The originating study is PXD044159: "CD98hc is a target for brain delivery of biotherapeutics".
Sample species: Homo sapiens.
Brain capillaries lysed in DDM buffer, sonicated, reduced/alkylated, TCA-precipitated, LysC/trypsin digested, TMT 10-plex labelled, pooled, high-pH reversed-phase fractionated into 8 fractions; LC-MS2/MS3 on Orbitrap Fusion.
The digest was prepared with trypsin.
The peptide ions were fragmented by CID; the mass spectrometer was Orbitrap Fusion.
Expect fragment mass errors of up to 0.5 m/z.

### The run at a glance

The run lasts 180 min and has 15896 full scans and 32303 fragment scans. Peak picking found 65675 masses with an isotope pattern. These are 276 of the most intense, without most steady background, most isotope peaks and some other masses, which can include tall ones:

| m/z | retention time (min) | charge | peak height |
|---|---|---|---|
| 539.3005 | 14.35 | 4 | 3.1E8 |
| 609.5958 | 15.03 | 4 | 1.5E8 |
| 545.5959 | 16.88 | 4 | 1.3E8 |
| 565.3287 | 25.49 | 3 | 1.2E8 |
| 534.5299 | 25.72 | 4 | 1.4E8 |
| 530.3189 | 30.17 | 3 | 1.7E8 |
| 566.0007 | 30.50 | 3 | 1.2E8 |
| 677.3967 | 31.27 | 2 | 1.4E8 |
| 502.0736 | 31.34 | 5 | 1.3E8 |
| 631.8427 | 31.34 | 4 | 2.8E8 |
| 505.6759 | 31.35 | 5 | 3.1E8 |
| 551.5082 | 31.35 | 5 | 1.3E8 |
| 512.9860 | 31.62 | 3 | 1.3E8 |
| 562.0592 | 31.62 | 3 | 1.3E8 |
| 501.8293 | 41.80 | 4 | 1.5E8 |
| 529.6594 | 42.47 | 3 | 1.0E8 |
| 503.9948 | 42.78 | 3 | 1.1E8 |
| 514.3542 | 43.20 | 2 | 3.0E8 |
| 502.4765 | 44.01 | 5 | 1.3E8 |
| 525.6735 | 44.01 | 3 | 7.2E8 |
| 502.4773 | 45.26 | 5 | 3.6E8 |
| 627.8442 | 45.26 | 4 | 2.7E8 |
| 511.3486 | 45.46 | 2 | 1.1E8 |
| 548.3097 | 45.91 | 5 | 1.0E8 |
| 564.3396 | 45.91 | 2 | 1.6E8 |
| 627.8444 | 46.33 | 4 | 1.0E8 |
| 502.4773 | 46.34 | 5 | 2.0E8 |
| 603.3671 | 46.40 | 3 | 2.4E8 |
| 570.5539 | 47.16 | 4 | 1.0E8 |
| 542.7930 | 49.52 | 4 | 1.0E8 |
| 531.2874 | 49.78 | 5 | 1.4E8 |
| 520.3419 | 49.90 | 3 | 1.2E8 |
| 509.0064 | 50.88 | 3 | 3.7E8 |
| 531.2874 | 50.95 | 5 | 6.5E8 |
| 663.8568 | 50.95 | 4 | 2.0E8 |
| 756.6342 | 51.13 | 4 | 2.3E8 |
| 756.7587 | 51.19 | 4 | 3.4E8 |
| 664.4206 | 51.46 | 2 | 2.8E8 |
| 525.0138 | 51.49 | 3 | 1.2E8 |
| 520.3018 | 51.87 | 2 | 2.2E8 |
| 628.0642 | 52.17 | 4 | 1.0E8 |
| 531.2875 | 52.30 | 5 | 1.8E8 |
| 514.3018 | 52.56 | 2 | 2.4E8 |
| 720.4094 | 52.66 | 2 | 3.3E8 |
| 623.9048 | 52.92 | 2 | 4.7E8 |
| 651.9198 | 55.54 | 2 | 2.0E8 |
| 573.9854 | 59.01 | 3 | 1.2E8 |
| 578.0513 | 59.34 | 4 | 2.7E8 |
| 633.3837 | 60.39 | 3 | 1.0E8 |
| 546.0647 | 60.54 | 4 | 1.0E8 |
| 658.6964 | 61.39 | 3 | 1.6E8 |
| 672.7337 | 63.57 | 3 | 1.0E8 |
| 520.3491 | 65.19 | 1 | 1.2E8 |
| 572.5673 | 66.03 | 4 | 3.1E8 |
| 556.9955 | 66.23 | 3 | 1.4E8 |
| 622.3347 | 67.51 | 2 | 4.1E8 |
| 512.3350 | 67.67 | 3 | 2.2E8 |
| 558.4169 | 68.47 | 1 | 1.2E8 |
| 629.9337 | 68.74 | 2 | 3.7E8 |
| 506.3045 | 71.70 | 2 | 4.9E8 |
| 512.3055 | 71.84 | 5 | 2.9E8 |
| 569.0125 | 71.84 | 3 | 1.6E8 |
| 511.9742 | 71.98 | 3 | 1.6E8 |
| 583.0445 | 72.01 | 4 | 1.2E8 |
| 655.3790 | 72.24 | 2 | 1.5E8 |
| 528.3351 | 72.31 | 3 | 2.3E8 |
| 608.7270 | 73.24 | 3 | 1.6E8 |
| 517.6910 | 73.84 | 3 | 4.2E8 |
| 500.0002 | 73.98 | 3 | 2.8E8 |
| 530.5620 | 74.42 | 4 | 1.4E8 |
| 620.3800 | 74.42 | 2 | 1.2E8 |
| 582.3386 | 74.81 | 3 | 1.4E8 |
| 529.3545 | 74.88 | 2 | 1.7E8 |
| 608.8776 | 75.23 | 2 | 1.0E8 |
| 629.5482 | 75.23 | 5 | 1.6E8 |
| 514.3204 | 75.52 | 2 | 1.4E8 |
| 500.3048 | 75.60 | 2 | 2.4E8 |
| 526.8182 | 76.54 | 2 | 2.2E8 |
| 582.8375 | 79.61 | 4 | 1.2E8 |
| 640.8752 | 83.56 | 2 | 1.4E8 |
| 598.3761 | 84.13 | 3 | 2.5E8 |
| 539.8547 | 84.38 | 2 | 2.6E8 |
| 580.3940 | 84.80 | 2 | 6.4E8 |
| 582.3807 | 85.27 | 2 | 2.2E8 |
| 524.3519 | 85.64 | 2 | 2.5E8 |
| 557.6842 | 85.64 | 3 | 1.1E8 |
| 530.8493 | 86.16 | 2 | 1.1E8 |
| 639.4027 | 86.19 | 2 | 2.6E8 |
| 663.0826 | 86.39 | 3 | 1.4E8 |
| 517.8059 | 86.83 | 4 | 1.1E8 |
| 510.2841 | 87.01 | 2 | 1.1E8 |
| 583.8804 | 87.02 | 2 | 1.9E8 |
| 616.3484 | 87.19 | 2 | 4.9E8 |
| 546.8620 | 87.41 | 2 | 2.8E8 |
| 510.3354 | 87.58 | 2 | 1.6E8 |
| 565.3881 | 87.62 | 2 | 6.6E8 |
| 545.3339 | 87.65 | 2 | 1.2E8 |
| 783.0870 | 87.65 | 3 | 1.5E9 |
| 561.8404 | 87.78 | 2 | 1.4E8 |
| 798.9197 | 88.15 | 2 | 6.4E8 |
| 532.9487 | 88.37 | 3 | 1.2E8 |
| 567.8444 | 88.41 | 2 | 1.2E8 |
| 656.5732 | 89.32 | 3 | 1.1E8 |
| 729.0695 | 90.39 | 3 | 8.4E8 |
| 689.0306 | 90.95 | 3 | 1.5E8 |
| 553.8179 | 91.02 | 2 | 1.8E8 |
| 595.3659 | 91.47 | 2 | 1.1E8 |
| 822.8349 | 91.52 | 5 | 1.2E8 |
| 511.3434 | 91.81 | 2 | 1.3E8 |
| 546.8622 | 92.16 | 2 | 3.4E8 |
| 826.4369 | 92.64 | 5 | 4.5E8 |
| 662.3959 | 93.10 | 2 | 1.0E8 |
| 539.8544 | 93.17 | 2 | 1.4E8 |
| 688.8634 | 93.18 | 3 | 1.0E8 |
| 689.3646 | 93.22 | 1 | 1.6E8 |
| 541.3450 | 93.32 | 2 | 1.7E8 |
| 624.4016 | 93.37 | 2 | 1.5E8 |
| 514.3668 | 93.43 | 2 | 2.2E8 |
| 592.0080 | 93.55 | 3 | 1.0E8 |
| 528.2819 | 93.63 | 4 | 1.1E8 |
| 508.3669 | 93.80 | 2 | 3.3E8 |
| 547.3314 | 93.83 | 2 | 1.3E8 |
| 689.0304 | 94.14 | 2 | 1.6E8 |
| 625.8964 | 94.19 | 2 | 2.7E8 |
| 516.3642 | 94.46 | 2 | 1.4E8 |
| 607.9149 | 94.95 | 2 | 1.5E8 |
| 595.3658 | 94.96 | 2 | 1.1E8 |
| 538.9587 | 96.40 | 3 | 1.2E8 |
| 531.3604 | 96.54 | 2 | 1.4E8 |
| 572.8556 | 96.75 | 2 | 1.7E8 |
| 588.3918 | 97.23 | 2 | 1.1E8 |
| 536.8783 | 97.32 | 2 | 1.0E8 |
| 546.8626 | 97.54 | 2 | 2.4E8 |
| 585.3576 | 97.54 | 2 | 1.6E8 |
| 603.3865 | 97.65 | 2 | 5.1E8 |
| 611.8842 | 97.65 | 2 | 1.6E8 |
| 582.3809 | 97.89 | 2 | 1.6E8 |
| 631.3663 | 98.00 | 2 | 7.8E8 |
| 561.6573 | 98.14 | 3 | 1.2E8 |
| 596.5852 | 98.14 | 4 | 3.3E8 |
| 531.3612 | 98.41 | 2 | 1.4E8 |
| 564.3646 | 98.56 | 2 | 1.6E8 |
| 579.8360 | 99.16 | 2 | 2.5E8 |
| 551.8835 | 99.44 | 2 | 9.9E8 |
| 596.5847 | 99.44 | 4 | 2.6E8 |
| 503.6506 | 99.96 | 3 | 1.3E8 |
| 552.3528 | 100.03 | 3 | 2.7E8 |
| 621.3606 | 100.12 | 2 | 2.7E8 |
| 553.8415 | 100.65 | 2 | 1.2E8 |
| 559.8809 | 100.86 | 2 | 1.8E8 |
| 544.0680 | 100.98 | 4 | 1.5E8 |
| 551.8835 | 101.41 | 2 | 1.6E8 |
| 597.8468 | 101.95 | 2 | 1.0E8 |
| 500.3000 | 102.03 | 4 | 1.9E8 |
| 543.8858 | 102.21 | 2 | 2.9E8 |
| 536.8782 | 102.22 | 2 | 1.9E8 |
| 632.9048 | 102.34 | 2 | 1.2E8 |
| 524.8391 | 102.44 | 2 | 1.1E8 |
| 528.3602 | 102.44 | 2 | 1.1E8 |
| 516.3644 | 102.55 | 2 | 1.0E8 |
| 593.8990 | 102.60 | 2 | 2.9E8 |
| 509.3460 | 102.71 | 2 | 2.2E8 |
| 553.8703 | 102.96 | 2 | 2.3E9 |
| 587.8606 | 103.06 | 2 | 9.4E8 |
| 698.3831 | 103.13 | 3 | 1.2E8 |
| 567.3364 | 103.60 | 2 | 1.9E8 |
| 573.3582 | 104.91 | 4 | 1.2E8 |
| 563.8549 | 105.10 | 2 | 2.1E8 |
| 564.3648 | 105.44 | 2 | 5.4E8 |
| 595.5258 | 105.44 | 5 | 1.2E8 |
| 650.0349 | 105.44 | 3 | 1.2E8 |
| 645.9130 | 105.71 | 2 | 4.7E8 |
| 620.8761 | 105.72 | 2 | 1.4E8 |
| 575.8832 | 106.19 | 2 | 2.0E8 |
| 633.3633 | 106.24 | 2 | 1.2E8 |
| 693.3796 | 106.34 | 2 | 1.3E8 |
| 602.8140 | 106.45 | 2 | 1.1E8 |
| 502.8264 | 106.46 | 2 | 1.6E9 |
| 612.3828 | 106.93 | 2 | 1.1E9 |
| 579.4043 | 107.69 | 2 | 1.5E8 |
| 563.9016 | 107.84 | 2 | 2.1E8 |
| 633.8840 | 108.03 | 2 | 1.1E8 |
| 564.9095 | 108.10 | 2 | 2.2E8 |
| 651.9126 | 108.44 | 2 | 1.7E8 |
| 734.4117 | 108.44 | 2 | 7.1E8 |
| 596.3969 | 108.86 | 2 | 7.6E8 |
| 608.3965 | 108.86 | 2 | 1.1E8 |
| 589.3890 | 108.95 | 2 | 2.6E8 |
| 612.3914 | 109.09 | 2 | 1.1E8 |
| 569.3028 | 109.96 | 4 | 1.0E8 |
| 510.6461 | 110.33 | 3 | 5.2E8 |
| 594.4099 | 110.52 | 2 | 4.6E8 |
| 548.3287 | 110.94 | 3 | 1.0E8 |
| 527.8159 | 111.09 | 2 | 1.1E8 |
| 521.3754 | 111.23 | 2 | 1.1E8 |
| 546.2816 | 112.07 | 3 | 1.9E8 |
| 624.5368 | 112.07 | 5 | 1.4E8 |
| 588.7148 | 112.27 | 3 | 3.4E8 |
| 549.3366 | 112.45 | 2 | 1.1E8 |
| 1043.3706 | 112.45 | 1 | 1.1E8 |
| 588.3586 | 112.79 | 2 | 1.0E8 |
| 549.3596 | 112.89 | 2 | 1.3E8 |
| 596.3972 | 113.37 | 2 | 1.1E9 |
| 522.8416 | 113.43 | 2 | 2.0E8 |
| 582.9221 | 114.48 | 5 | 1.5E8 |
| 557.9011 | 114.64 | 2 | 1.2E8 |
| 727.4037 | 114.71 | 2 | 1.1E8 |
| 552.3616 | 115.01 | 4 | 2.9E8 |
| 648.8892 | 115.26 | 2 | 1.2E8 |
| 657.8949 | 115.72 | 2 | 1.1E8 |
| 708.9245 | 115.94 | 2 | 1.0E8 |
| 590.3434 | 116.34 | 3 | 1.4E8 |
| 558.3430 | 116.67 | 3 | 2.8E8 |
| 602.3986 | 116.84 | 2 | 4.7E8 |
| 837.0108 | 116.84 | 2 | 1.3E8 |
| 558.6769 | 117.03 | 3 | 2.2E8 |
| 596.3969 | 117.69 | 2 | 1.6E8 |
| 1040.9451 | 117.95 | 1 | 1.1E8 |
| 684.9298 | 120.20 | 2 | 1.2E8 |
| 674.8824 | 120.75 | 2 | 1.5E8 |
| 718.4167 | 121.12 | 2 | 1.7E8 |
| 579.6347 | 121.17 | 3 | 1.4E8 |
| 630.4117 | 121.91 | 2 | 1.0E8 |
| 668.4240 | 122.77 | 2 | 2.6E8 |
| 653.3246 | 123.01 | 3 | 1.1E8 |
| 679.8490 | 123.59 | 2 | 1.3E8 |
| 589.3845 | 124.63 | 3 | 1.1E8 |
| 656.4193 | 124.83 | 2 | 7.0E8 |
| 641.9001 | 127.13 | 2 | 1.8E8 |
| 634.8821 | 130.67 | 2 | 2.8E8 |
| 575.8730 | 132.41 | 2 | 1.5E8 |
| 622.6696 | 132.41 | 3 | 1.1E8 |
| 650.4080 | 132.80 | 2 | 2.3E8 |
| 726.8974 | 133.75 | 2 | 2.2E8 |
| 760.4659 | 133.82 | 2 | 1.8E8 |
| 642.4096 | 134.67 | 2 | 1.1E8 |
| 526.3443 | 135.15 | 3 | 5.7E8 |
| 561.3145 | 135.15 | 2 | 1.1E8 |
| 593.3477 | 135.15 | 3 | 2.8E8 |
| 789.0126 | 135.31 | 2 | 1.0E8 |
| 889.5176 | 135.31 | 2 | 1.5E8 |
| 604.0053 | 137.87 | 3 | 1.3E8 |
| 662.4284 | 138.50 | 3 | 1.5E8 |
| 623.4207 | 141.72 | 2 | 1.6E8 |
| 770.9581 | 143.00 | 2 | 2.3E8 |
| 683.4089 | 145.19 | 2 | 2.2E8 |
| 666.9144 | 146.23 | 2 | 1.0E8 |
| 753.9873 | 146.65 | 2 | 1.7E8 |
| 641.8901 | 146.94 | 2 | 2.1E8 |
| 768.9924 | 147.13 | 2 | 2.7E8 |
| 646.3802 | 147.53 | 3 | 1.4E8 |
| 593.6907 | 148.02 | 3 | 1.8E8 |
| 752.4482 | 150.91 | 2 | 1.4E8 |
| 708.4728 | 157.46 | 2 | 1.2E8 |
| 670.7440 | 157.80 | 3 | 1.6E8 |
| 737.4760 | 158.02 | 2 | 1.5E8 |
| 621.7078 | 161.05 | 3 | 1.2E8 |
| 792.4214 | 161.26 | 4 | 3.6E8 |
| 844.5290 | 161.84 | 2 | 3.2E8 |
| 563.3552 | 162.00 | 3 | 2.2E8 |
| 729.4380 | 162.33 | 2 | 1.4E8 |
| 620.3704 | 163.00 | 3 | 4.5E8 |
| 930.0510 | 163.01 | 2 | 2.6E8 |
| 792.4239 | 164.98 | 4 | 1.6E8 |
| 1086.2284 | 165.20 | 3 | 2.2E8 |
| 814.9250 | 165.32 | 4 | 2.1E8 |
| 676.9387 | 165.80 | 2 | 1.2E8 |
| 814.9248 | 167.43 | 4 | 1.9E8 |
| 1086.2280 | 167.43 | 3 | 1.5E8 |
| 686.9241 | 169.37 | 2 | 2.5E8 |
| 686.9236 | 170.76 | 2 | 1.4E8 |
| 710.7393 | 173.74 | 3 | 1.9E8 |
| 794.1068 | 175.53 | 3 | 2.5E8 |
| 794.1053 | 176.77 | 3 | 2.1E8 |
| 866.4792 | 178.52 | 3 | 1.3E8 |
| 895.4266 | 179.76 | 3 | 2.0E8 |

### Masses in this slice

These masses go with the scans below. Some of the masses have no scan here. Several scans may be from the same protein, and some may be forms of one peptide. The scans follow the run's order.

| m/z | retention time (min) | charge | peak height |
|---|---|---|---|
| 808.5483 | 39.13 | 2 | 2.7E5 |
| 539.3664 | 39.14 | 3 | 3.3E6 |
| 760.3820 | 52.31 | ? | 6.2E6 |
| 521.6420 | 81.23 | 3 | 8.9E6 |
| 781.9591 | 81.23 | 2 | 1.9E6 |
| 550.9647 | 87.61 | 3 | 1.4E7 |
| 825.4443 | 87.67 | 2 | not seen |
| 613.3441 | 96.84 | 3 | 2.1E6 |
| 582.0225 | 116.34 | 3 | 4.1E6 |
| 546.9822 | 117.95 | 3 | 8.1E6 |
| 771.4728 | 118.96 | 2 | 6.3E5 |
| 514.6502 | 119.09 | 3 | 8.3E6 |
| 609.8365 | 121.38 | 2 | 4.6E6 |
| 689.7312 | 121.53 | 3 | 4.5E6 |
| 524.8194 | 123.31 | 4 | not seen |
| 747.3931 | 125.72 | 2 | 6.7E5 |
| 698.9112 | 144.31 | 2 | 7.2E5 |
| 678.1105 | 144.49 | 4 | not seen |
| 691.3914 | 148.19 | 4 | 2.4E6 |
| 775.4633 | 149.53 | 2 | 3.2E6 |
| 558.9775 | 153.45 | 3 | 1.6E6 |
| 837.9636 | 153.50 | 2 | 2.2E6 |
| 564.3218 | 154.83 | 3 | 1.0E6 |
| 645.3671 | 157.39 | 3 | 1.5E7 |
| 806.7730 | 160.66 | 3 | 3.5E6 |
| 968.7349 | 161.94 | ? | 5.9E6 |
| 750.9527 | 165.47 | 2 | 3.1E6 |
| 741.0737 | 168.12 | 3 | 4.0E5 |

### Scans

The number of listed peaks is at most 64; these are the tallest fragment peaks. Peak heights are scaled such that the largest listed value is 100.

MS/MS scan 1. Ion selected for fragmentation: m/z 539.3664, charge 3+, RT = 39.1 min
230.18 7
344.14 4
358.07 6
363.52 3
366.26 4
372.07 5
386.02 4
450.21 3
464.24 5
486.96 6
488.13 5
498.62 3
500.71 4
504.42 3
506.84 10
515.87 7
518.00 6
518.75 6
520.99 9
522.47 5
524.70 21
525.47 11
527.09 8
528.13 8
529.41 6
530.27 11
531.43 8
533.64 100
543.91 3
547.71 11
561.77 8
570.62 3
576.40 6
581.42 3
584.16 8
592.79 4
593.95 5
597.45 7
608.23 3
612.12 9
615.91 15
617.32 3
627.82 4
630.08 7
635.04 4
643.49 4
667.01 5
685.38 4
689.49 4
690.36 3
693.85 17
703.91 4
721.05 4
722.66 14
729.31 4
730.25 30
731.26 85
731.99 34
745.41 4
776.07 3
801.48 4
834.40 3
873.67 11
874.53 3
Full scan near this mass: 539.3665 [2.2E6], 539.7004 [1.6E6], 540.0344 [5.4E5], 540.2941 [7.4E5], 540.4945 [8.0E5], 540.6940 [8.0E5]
Interpreted peaks: {"576.40": "y3", "689.49": "y4", "873.67": "y6", "615.91": "y7 2+", "520.99": "b5 2+", "612.12": "b7-H2O 2+", "533.64": "prec-H2O 3+", "874.53": "y6 isotope"}
Putative peptide: (+229.16)-RK(+229.16)PSIVTK(+229.16) 0.98
Protein: Transcriptional regulator ATRX (ATRX, P46100)

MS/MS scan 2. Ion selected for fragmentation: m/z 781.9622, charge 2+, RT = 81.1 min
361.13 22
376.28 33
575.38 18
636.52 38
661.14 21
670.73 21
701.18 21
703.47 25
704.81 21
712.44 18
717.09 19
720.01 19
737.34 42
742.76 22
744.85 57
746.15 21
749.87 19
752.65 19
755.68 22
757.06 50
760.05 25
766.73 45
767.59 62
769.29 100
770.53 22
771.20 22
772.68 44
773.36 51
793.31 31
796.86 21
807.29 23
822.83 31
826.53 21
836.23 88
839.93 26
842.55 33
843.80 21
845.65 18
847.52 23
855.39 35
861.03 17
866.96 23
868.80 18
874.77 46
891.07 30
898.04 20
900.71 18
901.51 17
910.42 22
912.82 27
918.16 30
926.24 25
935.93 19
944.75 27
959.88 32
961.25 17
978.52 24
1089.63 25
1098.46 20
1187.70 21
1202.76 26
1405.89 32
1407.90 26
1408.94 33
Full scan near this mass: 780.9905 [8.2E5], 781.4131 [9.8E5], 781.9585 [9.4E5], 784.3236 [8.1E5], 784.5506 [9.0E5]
Interpreted peaks: {"376.28": "y1", "636.52": "y3", "737.34": "y4", "874.77": "y5", "1089.63": "y7", "1202.76": "y8", "361.13": "b1", "575.38": "b3", "826.53": "b5", "1187.70": "b8", "910.42": "b6-NH3", "773.36": "prec-H2O 2+"}
Putative peptide: (+229.16)-MLTNHTFIK(+229.16) 0.99
Protein: Dual specificity mitogen-activated protein kinase kinase 2 (MAP2K2, P36507)

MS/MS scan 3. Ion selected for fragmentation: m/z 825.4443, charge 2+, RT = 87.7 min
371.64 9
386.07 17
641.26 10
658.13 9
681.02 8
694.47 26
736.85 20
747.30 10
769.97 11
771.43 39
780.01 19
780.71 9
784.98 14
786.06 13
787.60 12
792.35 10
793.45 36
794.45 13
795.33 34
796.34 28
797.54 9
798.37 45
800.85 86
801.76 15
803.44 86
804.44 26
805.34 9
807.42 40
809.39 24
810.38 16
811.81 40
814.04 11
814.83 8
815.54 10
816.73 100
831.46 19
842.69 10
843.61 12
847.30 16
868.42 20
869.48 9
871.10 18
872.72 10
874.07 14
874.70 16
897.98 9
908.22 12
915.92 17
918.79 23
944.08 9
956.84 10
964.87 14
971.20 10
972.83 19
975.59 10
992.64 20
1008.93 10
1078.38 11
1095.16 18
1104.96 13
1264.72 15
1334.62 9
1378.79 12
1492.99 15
Interpreted peaks: {"918.79": "y8", "1264.72": "y10", "992.64": "b5", "1378.79": "b9", "975.59": "b5-NH3", "816.73": "prec-H2O 2+"}
Putative peptide: (+229.16)-RWC(+57.02)LFPTSTPR 0.99
Protein: Bifunctional arginine demethylase and lysyl-hydroxylase JMJD6 (JMJD6, Q6NYC1)

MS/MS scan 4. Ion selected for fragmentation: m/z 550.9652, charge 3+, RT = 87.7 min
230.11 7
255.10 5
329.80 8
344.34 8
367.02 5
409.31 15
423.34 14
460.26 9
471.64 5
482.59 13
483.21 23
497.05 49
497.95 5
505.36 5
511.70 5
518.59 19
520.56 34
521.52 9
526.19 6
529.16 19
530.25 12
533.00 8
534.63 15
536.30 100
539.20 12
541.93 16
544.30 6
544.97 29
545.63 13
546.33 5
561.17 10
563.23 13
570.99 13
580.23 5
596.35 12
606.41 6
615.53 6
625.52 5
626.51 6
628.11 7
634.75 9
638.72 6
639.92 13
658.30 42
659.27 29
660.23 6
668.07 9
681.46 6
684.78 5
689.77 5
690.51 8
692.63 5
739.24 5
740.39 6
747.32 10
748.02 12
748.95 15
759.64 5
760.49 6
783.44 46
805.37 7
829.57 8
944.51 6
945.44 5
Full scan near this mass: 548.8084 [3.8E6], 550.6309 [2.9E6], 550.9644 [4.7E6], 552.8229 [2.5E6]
Interpreted peaks: {"460.26": "y4", "561.17": "y5", "658.30": "y6", "329.80": "y6 2+", "805.37": "y7", "423.34": "b4 2+", "497.05": "b5 2+", "545.63": "b6 2+", "255.10": "y2-NH3", "536.30": "b6-H2O 2+", "544.97": "prec-H2O 3+"}
Putative peptide: (+229.16)-RWC(+57.02)LFPTSTPR isolated at M+1 0.98
Protein: Bifunctional arginine demethylase and lysyl-hydroxylase JMJD6 (JMJD6, Q6NYC1)

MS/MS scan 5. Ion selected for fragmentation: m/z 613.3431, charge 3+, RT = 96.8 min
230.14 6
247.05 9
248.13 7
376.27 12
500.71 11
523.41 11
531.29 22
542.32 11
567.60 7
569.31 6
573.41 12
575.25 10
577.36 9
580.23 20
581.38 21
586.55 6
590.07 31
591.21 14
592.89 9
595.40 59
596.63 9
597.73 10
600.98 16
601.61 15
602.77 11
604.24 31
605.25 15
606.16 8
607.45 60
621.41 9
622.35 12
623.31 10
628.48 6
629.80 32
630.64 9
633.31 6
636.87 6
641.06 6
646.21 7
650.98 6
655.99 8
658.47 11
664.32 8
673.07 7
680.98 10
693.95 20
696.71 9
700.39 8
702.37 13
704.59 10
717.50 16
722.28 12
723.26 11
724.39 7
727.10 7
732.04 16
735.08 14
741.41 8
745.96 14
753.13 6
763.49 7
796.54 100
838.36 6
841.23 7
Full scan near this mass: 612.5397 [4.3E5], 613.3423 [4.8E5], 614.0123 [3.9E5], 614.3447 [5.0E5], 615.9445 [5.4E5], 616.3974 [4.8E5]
Interpreted peaks: {"376.27": "y1", "523.41": "y2", "580.23": "y3", "622.35": "y9 2+", "702.37": "y10 2+", "745.96": "y11 2+", "796.54": "y12 2+", "247.05": "b2", "595.40": "b5", "838.36": "b7", "573.41": "b10 2+", "629.80": "b11 2+", "658.47": "b12 2+", "732.04": "b13 2+", "577.36": "b5-H2O", "664.32": "b6-H2O", "607.45": "prec-H2O 3+"}
Putative peptide: FVTSC(+57.02)SRPPLLGFK(+229.16) 0.99
Protein: Ubiquitin-protein ligase E3C (UBE3C, Q15386)

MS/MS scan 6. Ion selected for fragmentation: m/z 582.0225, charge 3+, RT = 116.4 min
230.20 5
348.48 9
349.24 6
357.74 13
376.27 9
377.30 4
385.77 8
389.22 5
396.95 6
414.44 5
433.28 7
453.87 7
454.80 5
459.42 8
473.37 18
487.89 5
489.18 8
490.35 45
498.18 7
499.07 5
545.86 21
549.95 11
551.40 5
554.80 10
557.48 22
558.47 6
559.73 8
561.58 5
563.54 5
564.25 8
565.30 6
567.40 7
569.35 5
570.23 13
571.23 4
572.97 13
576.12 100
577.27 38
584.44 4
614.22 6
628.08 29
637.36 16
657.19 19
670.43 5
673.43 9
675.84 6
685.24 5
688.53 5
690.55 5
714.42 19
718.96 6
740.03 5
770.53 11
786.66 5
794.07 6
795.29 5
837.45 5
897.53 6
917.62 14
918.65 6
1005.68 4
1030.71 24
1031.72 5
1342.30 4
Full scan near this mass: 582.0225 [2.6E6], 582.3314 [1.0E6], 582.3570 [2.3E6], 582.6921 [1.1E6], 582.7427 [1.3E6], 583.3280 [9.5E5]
Interpreted peaks: {"376.27": "y1", "490.35": "y2", "714.42": "y4", "357.74": "y4 2+", "414.44": "y5 2+", "487.89": "y6 2+", "770.53": "b5", "385.77": "b5 2+", "917.62": "b6", "459.42": "b6 2+", "1030.71": "b7", "584.44": "b8 2+", "628.08": "b9 2+", "473.37": "y2-NH3", "576.12": "prec-H2O 3+", "918.65": "b6 isotope", "1031.72": "b7 isotope"}
Putative peptide: (+229.16)-NITVLFLHSNK(+229.16) 0.99
Protein: Erbin (ERBIN, Q96RT1)

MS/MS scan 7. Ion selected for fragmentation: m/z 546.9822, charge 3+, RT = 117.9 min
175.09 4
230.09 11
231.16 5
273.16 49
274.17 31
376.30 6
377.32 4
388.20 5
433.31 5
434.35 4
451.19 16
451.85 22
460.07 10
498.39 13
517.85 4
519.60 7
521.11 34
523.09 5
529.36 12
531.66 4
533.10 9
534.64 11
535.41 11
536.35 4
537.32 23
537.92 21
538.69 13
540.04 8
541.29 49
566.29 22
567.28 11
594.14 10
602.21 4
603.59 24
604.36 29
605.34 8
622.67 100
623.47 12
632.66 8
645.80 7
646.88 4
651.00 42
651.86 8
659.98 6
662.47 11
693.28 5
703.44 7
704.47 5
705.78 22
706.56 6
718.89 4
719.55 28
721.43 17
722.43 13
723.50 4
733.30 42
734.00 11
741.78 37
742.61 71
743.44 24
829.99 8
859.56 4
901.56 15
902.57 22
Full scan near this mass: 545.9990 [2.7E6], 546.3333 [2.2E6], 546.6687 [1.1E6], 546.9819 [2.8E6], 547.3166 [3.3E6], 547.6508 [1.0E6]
Interpreted peaks: {"175.09": "y1", "566.29": "y4", "460.07": "y7 2+", "388.20": "b2", "721.43": "b5", "537.32": "b8 2+", "733.30": "b11 2+", "901.56": "y7-NH3", "604.36": "b4-H2O", "703.44": "b5-H2O", "541.29": "prec-H2O 3+", "605.34": "b4-H2O isotope"}
Putative peptide: (+229.16)-SAFSVPVRPFFR 0.85
Protein: Butyrophilin subfamily 2 member A1 (BTN2A1, Q7KYR7)

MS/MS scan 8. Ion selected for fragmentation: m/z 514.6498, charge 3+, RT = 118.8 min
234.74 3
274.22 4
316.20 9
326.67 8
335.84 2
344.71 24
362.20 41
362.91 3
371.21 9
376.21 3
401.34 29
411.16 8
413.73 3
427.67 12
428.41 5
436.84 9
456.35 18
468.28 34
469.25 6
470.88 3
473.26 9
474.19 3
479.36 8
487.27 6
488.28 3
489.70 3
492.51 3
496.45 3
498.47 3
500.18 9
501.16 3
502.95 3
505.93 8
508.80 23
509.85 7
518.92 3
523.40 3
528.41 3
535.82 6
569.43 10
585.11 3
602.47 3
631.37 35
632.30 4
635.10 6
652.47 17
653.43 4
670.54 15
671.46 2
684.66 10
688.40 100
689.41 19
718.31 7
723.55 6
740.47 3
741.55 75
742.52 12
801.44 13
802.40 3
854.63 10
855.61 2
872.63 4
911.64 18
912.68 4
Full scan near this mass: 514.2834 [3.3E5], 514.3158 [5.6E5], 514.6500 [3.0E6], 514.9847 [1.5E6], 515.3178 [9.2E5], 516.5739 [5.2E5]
Interpreted peaks: {"274.22": "y2", "468.28": "y4", "631.37": "y5", "316.20": "y5 2+", "688.40": "y6", "344.71": "y6 2+", "801.44": "y7", "401.34": "y7 2+", "872.63": "y8", "436.84": "y8 2+", "487.27": "y9 2+", "569.43": "b3", "670.54": "b4", "741.55": "b5", "854.63": "b6", "911.64": "b7", "635.10": "b10 2+", "684.66": "b11 2+", "652.47": "b4-H2O", "723.55": "b5-H2O", "456.35": "b2 or b7 2+", "508.80": "prec-H2O 3+", "469.25": "y4 isotope", "632.30": "y5 isotope", "653.43": "b4-H2O isotope", "671.46": "b4 isotope", "689.41": "y6 isotope", "742.52": "b5 isotope", "802.40": "y7 isotope", "855.61": "b6 isotope", "912.68": "b7 isotope"}
Putative peptide: (+229.16)-LLLTAIGYGHVR 0.99
Protein: Ubiquitin carboxyl-terminal hydrolase 9X (USP9X, Q93008) (or a close relative)

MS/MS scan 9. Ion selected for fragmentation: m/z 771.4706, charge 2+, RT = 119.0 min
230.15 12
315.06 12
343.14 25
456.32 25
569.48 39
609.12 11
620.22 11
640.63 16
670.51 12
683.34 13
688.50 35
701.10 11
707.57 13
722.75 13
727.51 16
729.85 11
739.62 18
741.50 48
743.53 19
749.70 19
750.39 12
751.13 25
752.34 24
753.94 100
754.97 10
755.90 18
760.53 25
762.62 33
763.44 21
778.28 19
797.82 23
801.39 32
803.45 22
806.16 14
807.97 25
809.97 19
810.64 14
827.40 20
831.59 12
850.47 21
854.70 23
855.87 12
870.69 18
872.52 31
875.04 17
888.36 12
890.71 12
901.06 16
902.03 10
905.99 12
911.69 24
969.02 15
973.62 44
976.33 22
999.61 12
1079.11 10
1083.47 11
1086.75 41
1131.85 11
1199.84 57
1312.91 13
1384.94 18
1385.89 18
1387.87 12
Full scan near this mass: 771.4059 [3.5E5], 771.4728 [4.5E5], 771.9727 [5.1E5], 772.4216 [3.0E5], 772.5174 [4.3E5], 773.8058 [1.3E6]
Same neutral mass as scan 8, at another charge and at about the same time. The peaks in common include scan 8's b3, b4, b5, b6, b7, y6, y7 and y8.
Interpreted peaks: {"688.50": "y6", "801.39": "y7", "872.52": "y8", "973.62": "y9", "1086.75": "y10", "1199.84": "y11", "343.14": "b1", "456.32": "b2", "569.48": "b3", "670.51": "b4", "741.50": "b5", "854.70": "b6", "911.69": "b7", "1131.85": "b9", "762.62": "prec-H2O 2+", "855.87": "b6 isotope"}
Putative peptide: (+229.16)-LLLTAIGYGHVR 0.99
Protein: Ubiquitin carboxyl-terminal hydrolase 9X (USP9X, Q93008) (or a close relative)

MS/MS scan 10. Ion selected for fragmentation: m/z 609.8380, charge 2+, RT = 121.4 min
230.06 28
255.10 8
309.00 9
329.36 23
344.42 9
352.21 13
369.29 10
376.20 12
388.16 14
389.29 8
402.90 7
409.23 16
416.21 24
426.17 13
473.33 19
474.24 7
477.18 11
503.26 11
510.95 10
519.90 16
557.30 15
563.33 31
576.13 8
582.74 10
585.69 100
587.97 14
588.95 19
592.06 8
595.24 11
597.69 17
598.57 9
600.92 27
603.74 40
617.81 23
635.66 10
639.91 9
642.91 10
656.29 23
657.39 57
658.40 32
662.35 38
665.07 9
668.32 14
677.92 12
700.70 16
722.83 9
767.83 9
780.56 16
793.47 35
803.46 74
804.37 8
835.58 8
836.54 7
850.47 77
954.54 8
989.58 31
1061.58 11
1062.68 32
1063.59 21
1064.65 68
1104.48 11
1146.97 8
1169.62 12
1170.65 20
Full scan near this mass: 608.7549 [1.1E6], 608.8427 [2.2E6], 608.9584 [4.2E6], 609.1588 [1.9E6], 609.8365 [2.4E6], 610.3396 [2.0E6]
Interpreted peaks: {"369.29": "y3", "426.17": "y4", "557.30": "y5", "656.29": "y6", "803.46": "y7", "416.21": "b1", "563.33": "b2", "662.35": "b3", "793.47": "b4", "850.47": "b5", "352.21": "y3-NH3", "409.23": "y4-NH3", "600.92": "prec-H2O 2+", "804.37": "y7 isotope"}
Putative peptide: (+229.16)-WFVMGPPR 0.99
Protein: Bifunctional arginine demethylase and lysyl-hydroxylase JMJD6 (JMJD6, Q6NYC1)

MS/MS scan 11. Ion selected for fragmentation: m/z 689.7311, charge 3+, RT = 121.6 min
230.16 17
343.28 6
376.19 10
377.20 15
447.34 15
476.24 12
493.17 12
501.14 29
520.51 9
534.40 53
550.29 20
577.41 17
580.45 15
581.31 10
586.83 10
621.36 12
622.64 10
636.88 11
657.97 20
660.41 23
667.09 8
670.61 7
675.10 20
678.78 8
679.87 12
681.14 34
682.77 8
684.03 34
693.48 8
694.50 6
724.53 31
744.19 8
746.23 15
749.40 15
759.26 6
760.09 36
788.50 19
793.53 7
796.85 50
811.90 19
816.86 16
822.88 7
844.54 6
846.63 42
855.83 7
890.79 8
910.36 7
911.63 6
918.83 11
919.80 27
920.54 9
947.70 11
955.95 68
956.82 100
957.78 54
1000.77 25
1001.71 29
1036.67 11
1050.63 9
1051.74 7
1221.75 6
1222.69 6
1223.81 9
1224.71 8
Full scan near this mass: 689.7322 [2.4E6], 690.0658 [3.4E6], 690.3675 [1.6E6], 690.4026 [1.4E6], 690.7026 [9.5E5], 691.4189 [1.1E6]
Relative to scan 5, the neutral mass is about 229.16 Da heavier. The peaks in common include that scan's y1, y3, y11 2+ and y12 2+. Moved by the same mass: scan 5's b2 to 476.24.
Interpreted peaks: {"376.19": "y1", "580.45": "y3", "693.48": "y4", "1000.77": "y7", "501.14": "y7 2+", "746.23": "y11 2+", "796.85": "y12 2+", "377.20": "b1", "476.24": "b2", "577.41": "b3", "911.63": "b6", "534.40": "b7 2+", "622.64": "y9 2+ or b9-H2O 2+", "684.03": "prec-H2O 3+"}
Putative peptide: (+229.16)-FVTSC(+57.02)SRPPLLGFK(+229.16) 0.99
Protein: Ubiquitin-protein ligase E3C (UBE3C, Q15386)

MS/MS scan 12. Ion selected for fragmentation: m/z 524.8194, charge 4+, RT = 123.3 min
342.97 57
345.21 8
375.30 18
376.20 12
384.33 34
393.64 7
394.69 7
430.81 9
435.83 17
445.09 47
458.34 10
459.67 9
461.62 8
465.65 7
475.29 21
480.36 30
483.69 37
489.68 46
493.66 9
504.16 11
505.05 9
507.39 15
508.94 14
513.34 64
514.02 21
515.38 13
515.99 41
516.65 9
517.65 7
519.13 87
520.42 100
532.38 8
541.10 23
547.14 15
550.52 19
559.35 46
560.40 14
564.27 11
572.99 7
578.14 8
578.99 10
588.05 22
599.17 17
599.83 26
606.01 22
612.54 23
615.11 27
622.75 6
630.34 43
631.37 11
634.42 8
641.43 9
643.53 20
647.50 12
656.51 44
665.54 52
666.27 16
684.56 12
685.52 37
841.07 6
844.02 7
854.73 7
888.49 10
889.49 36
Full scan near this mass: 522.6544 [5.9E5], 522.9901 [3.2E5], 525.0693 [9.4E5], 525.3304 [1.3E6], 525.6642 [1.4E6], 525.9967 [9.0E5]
Interpreted peaks: {"345.21": "y3", "458.34": "y4", "559.35": "y5", "630.34": "y6", "666.27": "y12 2+", "564.27": "b8 2+", "615.11": "b9 2+", "665.54": "b10 2+", "520.42": "prec-H2O 4+", "560.40": "y5 isotope", "631.37": "y6 isotope"}
Putative peptide: (+229.16)-RLPVATIFTTHATLLGR 0.50
Protein: Glycogen [starch] synthase, muscle (GYS1, P13807), if the peptide is right

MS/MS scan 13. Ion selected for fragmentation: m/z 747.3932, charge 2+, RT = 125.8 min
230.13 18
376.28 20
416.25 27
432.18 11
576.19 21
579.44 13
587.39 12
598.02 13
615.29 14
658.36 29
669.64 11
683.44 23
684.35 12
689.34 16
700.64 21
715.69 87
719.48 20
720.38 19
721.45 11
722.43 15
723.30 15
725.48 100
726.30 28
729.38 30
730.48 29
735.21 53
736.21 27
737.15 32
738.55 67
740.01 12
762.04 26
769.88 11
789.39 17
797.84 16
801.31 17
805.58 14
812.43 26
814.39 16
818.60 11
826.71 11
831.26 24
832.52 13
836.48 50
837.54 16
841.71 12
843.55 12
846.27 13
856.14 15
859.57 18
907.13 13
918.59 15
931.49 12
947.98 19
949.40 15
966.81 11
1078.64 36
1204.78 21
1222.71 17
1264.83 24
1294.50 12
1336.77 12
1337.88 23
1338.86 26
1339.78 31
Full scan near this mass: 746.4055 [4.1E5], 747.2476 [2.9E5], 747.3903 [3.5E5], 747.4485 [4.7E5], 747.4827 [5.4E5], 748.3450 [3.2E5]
Against scan 3, this peptide measures about 156.10 Da lighter. Shared peaks include that scan's y8. Moved by the same mass: that scan's b5 to 836.48 (b4 here), b9 to 1222.71 (b8 here).
Interpreted peaks: {"658.36": "y6", "918.59": "y8", "1078.64": "y9", "416.25": "b1", "576.19": "b2", "689.34": "b3", "836.48": "b4", "1222.71": "b8", "738.55": "prec-H2O 2+", "837.54": "b4 isotope"}
Putative peptide: (+229.16)-WC(+57.02)LFPTSTPR 0.98
Protein: Bifunctional arginine demethylase and lysyl-hydroxylase JMJD6 (JMJD6, Q6NYC1)

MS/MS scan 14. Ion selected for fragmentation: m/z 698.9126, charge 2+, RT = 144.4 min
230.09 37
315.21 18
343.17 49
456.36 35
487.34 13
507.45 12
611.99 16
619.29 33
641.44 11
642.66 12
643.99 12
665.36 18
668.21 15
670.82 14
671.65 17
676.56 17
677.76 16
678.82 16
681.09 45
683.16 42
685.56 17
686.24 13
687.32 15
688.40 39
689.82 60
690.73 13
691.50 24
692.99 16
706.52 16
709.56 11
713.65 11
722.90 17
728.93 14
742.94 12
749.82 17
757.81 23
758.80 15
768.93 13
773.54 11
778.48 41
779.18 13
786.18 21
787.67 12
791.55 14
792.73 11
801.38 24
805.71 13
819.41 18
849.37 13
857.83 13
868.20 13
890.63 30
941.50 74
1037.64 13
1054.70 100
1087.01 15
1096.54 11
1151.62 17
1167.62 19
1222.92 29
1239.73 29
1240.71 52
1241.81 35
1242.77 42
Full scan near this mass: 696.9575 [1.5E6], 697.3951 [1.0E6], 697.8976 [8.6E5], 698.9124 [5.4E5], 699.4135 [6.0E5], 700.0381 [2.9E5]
Interpreted peaks: {"507.45": "y4", "691.50": "y6", "778.48": "y7", "941.50": "y8", "1054.70": "y9", "343.17": "b1", "456.36": "b2", "619.29": "b3", "706.52": "b4", "819.41": "b5", "890.63": "b6", "1037.64": "b7", "1151.62": "b8", "1222.92": "b9", "688.40": "b4-H2O", "315.21": "a1", "689.82": "prec-H2O 2+"}
Putative peptide: (+229.16)-LLYSLAFNAR 0.99
Protein: Ubiquitin-protein ligase E3C (UBE3C, Q15386)

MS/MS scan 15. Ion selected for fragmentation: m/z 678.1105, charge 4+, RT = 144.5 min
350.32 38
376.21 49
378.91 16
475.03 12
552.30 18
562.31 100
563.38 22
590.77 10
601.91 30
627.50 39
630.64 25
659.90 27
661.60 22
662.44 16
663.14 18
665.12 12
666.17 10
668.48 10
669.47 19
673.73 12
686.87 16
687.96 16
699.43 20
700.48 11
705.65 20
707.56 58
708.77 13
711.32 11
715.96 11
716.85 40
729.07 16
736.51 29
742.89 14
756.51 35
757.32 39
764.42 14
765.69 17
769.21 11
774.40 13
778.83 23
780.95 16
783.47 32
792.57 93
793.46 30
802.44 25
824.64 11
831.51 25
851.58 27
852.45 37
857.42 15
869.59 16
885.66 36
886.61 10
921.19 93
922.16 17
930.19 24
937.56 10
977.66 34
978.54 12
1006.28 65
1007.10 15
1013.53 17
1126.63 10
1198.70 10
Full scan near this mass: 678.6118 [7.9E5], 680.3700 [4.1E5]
Interpreted peaks: {"376.21": "y1", "562.31": "y2", "699.43": "y3", "350.32": "y3 2+", "756.51": "y4", "378.91": "y4 2+", "869.59": "y5", "1126.63": "y7", "729.07": "y10 2+", "824.64": "b5", "627.50": "b8 2+", "707.56": "b9 2+", "757.32": "b10 2+", "792.57": "b11 2+", "885.66": "b12 2+", "921.19": "b13 2+", "977.66": "b14 2+", "1006.28": "b15 2+", "716.85": "b16 3+", "783.47": "b11-H2O 2+", "673.73": "prec-H2O 4+", "563.38": "y2 isotope", "700.48": "y3 isotope"}
Putative peptide: (+229.16)-VRPQNWQDC(+57.02)VAWALGHWK(+229.16) 0.99
Protein: Ubiquitin-like modifier-activating enzyme 7 (UBA7, P41226)

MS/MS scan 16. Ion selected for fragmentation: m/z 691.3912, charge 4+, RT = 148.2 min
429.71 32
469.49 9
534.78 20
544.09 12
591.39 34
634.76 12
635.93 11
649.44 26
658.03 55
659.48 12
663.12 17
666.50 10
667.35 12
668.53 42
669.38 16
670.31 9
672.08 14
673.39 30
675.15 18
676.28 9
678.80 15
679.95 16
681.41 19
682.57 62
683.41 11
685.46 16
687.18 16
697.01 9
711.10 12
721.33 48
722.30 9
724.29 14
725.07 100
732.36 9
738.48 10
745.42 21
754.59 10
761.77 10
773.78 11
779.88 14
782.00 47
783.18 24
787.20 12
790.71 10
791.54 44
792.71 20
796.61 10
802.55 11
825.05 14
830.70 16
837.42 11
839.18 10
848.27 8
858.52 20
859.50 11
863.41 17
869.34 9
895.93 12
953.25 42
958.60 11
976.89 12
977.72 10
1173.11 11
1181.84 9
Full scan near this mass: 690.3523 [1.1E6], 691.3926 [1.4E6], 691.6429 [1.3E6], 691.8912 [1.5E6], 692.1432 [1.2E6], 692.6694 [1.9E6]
Interpreted peaks: {"721.33": "y6", "658.03": "y11 2+", "791.54": "y14 2+", "848.27": "y15 2+", "1181.84": "b8", "591.39": "b8 2+", "668.53": "b10 2+", "725.07": "b11 2+", "773.78": "b12 2+", "839.18": "b13 2+", "429.71": "b5 2+ or y7 2+", "858.52": "y7 or b5", "953.25": "b15 2+ or y17 2+", "687.18": "prec-H2O 4+", "722.30": "y6 isotope"}
Putative peptide: (+229.16)-YRIPVPILPGLPMNNHGNYIVR 0.99
Protein: Electron transfer flavoprotein-ubiquinone oxidoreductase, mitochondrial (ETFDH, Q16134)

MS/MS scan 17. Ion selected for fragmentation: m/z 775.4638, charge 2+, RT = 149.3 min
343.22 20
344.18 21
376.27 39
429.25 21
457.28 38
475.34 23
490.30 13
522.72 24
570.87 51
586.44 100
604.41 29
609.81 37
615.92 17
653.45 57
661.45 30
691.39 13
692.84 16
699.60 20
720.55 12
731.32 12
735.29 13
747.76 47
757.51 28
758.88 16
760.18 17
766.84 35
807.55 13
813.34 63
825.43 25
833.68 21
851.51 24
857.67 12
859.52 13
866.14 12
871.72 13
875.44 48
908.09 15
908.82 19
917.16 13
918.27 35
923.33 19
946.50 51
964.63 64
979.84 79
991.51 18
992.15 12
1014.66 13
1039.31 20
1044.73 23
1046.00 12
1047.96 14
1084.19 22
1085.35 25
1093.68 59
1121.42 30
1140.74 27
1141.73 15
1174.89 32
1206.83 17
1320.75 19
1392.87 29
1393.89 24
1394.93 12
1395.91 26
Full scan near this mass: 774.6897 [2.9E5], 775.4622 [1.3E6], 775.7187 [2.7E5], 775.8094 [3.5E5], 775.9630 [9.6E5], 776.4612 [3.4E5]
Interpreted peaks: {"376.27": "y1", "586.44": "y3", "699.60": "y4", "859.52": "y5", "946.50": "y6", "1093.68": "y7", "1206.83": "y8", "344.18": "b1", "457.28": "b2", "604.41": "b3", "691.39": "b4", "851.51": "b5", "964.63": "b6", "429.25": "a2", "766.84": "prec-H2O 2+"}
Putative peptide: (+229.16)-NIFSC(+57.02)LPLK(+229.16) 0.99
Protein: Epoxide hydrolase 4 (EPHX4, Q8IUS5)

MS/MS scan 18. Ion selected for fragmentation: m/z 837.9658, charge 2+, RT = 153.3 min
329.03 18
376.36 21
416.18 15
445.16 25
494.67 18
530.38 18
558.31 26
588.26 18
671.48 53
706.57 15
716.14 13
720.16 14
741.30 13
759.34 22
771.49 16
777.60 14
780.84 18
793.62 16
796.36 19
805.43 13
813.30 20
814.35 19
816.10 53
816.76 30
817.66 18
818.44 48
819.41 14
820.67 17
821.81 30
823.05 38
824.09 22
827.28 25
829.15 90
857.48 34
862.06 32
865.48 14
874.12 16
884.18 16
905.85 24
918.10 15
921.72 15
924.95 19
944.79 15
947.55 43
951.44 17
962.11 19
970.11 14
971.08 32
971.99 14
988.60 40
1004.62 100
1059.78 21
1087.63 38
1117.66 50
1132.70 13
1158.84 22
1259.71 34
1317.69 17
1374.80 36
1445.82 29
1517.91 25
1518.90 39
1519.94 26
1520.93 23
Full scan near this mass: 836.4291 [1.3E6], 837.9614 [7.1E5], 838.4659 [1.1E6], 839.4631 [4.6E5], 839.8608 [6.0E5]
Interpreted peaks: {"416.18": "y4", "588.26": "y6", "818.44": "y8", "1004.62": "y9", "1117.66": "y10", "1317.69": "y12", "1374.80": "y13", "445.16": "b3", "558.31": "b4", "671.48": "b5", "857.48": "b6", "988.60": "b7", "1087.63": "b8", "1259.71": "b10", "530.38": "a4", "829.15": "prec-H2O 2+", "819.41": "y8 isotope"}
Putative peptide: (+229.16)-AGSLLWMVATSPGR 0.99
Protein: SUN domain-containing protein 2 (SUN2, Q9UH99)

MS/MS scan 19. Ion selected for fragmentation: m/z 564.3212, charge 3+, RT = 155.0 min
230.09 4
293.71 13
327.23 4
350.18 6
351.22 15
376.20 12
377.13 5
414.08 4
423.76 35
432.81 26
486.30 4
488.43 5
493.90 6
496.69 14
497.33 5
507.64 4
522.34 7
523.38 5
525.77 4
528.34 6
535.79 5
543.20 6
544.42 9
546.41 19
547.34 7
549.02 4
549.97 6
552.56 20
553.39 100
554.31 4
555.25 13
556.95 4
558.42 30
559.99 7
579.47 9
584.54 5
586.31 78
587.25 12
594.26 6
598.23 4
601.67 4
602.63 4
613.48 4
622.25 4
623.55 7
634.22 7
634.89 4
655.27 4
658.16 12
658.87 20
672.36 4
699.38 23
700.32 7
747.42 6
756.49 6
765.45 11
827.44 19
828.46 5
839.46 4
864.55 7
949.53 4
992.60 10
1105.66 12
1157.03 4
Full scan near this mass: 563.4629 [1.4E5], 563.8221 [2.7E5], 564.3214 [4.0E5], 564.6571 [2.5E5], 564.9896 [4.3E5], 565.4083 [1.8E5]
Interpreted peaks: {"586.31": "y4", "293.71": "y4 2+", "699.38": "y5", "350.18": "y5 2+", "827.44": "y6", "658.16": "y11 2+", "765.45": "b5", "864.55": "b6", "432.81": "b6 2+", "992.60": "b7", "496.69": "b7 2+", "1105.66": "b8", "553.39": "b8 2+", "747.42": "b5-H2O", "423.76": "b6-H2O 2+", "544.42": "b8-H2O 2+", "587.25": "y4 isotope", "700.32": "y5 isotope", "828.46": "y6 isotope"}
Putative peptide: (+229.16)-FLSTSVQLPWQR 0.99
Protein: Utrophin (UTRN, P46939)

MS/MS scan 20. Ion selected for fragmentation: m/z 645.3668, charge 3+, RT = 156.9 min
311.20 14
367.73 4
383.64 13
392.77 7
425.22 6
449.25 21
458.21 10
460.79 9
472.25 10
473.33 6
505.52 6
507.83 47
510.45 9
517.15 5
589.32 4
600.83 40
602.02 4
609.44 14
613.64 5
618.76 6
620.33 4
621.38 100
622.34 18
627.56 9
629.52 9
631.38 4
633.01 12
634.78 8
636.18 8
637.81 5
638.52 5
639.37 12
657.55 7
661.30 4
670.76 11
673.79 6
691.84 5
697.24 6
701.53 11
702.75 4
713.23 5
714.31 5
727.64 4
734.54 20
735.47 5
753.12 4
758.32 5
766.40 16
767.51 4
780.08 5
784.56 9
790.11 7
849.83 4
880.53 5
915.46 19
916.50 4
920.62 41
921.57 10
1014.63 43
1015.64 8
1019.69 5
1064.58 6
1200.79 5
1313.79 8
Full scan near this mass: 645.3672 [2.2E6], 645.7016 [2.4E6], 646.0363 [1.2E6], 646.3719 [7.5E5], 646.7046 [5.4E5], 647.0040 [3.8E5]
Interpreted peaks: {"425.22": "y3", "621.38": "y5", "311.20": "y5 2+", "734.54": "y6", "920.62": "y7", "460.79": "y7 2+", "1019.69": "y8", "510.45": "y8 2+", "472.25": "b2", "784.56": "b5", "915.46": "b6", "1014.63": "b7", "507.83": "b7 2+", "1200.79": "b8", "600.83": "b8 2+", "1313.79": "b9", "657.55": "b9 2+", "880.53": "b13 2+", "766.40": "b5-H2O", "622.34": "y5 isotope", "735.47": "y6 isotope", "916.50": "b6 isotope", "921.57": "y7 isotope", "1015.64": "b7 isotope"}
Putative peptide: (+229.16)-LEPQSMVWLPVLHR 0.99
Protein: Utrophin (UTRN, P46939) (or a close relative)

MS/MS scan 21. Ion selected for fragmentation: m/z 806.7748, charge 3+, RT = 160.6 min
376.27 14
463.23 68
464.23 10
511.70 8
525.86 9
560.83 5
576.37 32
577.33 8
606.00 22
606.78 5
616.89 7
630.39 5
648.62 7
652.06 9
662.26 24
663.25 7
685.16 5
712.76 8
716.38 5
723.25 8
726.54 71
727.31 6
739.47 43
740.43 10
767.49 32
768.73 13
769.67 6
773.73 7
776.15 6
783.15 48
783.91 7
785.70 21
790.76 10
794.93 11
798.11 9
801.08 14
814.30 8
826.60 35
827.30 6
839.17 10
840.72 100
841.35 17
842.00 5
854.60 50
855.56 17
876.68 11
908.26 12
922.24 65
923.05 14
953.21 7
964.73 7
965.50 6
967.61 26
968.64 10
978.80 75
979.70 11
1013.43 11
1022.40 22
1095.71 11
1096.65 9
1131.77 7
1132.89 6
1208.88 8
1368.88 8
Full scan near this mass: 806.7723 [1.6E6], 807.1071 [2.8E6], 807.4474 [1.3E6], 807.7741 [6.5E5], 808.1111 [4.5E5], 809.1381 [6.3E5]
Interpreted peaks: {"376.27": "y1", "463.23": "y2", "576.37": "y3", "739.47": "y4", "854.60": "y5", "967.61": "y6", "1095.71": "y7", "1368.88": "y9", "685.16": "y9 2+", "826.60": "y11 2+", "630.39": "b3", "767.49": "b4", "525.86": "b6 2+", "606.00": "b7 2+", "662.26": "b8 2+", "726.54": "b9 2+", "783.15": "b10 2+", "840.72": "b11 2+", "922.24": "b12 2+", "978.80": "b13 2+", "1022.40": "b14 2+", "801.08": "prec-H2O 3+", "464.23": "y2 isotope", "577.33": "y3 isotope", "740.43": "y4 isotope", "855.56": "y5 isotope", "968.64": "y6 isotope", "1096.65": "y7 isotope"}
Putative peptide: (+229.16)-IWTHPWC(+57.02)LQLDYISK(+229.16) 0.99
Protein: Transcriptional regulator ATRX (ATRX, P46100)

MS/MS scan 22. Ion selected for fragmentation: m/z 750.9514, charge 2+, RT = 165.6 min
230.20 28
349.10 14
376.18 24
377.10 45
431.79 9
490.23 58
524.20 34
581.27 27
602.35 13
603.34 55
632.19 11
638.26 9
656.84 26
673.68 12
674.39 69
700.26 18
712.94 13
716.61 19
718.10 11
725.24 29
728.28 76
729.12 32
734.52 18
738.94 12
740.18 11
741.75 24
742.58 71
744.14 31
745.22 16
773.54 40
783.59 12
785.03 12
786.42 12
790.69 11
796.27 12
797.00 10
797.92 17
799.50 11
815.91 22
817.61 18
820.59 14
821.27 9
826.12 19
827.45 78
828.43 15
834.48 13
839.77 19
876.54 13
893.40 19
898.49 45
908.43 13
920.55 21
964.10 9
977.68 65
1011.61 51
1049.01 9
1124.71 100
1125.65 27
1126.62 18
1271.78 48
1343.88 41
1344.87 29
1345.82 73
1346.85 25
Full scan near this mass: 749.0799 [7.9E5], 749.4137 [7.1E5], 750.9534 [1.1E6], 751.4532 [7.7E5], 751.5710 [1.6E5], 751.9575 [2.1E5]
Interpreted peaks: {"376.18": "y1", "490.23": "y2", "603.34": "y3", "674.39": "y4", "773.54": "y5", "920.55": "y6", "977.68": "y7", "1124.71": "y8", "377.10": "b1", "524.20": "b2", "581.27": "b3", "728.28": "b4", "827.45": "b5", "898.49": "b6", "1011.61": "b7", "349.10": "a1", "741.75": "prec-H2O 2+", "729.12": "b4 isotope", "828.43": "b5 isotope"}
Putative peptide: (+229.16)-FFGFVALNK(+229.16) 0.99
Protein: Calcium homeostasis modulator protein 2 (CALHM2, Q9HA72)

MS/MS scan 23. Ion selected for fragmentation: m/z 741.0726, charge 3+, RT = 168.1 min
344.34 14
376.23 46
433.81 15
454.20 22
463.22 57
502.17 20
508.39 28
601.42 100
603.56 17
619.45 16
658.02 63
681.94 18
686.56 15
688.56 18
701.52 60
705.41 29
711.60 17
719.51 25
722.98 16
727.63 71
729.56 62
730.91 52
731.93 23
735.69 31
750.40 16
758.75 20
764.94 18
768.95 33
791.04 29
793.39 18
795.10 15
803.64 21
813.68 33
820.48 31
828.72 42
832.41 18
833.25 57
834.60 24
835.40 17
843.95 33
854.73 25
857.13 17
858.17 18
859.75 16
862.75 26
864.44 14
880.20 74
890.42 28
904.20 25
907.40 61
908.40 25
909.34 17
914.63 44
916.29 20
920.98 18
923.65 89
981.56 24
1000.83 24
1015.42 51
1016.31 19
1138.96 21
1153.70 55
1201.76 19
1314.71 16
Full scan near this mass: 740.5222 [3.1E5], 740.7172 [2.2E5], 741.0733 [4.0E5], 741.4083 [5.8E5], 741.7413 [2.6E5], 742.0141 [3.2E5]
Interpreted peaks: {"376.23": "y1", "463.22": "y2", "705.41": "y4", "820.48": "y5", "907.40": "y6", "813.68": "b5", "1015.42": "b7", "508.39": "b7 2+", "1201.76": "b8", "601.42": "b8 2+", "1314.71": "b9", "658.02": "b9 2+", "701.52": "b10 2+", "758.75": "b11 2+", "880.20": "b13 2+", "923.65": "b14 2+", "890.42": "y6-NH3", "914.63": "b14-H2O 2+", "454.20": "b2-NH3 or y6 2+", "908.40": "y6 isotope", "1016.31": "b7 isotope"}
Putative peptide: (+229.16)-LQQLTAMWLSDNQSK(+229.16) 0.99
Protein: Erbin (ERBIN, Q96RT1)

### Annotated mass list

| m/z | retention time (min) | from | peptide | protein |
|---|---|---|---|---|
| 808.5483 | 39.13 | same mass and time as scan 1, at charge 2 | (+229.16)-RK(+229.16)PSIVTK(+229.16) | ATRX |
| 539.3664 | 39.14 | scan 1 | (+229.16)-RK(+229.16)PSIVTK(+229.16) | ATRX |
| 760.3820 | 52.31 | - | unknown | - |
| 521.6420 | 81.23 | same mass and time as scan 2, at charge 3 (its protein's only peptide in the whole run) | (+229.16)-MLTNHTFIK(+229.16) | MAP2K2 (rests on one peptide) |
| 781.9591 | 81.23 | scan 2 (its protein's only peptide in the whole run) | (+229.16)-MLTNHTFIK(+229.16) | MAP2K2 (rests on one peptide) |
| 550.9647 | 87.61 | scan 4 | (+229.16)-RWC(+57.02)LFPTSTPR isolated at M+1 | JMJD6 |
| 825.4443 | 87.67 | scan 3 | (+229.16)-RWC(+57.02)LFPTSTPR | JMJD6 |
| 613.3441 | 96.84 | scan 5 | FVTSC(+57.02)SRPPLLGFK(+229.16) | UBE3C |
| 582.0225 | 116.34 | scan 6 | (+229.16)-NITVLFLHSNK(+229.16) | ERBIN |
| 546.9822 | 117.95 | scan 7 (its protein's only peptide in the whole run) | (+229.16)-SAFSVPVRPFFR | BTN2A1 (rests on one peptide) |
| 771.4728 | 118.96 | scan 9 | (+229.16)-LLLTAIGYGHVR | USP9X (or a close relative) |
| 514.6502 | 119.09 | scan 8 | (+229.16)-LLLTAIGYGHVR | USP9X (or a close relative) |
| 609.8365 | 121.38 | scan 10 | (+229.16)-WFVMGPPR | JMJD6 |
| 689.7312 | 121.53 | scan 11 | (+229.16)-FVTSC(+57.02)SRPPLLGFK(+229.16) | UBE3C |
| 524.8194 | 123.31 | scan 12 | (+229.16)-RLPVATIFTTHATLLGR (uncertain) | GYS1, if the peptide is right |
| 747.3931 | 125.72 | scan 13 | (+229.16)-WC(+57.02)LFPTSTPR | JMJD6 |
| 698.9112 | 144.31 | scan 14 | (+229.16)-LLYSLAFNAR | UBE3C |
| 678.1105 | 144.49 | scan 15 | (+229.16)-VRPQNWQDC(+57.02)VAWALGHWK(+229.16) | UBA7 |
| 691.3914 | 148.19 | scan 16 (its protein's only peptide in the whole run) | (+229.16)-YRIPVPILPGLPMNNHGNYIVR | ETFDH (rests on one peptide) |
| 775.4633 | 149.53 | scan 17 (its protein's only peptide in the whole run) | (+229.16)-NIFSC(+57.02)LPLK(+229.16) | EPHX4 (rests on one peptide) |
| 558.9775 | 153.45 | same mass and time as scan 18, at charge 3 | (+229.16)-AGSLLWMVATSPGR | SUN2 |
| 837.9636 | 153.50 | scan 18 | (+229.16)-AGSLLWMVATSPGR | SUN2 |
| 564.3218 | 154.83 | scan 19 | (+229.16)-FLSTSVQLPWQR | UTRN |
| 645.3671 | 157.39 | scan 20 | (+229.16)-LEPQSMVWLPVLHR | UTRN (or a close relative) |
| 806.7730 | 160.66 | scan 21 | (+229.16)-IWTHPWC(+57.02)LQLDYISK(+229.16) | ATRX |
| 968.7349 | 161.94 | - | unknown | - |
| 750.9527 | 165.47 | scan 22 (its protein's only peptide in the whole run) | (+229.16)-FFGFVALNK(+229.16) | CALHM2 (rests on one peptide) |
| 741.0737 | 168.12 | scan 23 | (+229.16)-LQQLTAMWLSDNQSK(+229.16) | ERBIN |

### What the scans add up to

- Scans 1 and 21: 2 peptides of Transcriptional regulator ATRX (ATRX, P46100). These scans cover residues 81-88 and 1882-1896 of its 2492 residues.
- Scans 3, 4, 10 and 13: 3 peptides of Bifunctional arginine demethylase and lysyl-hydroxylase JMJD6 (JMJD6, Q6NYC1). These scans cover residues 174-181 and 205-215 of its 403 residues.
- Scans 5, 11 and 14: 2 peptides of Ubiquitin-protein ligase E3C (UBE3C, Q15386). These scans cover residues 445-454 and 1014-1027 of its 1083 residues.
- Scans 6 and 23: 2 peptides of Erbin (ERBIN, Q96RT1). These scans cover residues 346-356 and 390-404 of its 1412 residues.
- Scans 19 and 20: 2 peptides of Utrophin (UTRN, P46939). These scans cover residues 2809-2820 and 3044-3057 of its 3433 residues. 1 of the peptides could also come from a close relative.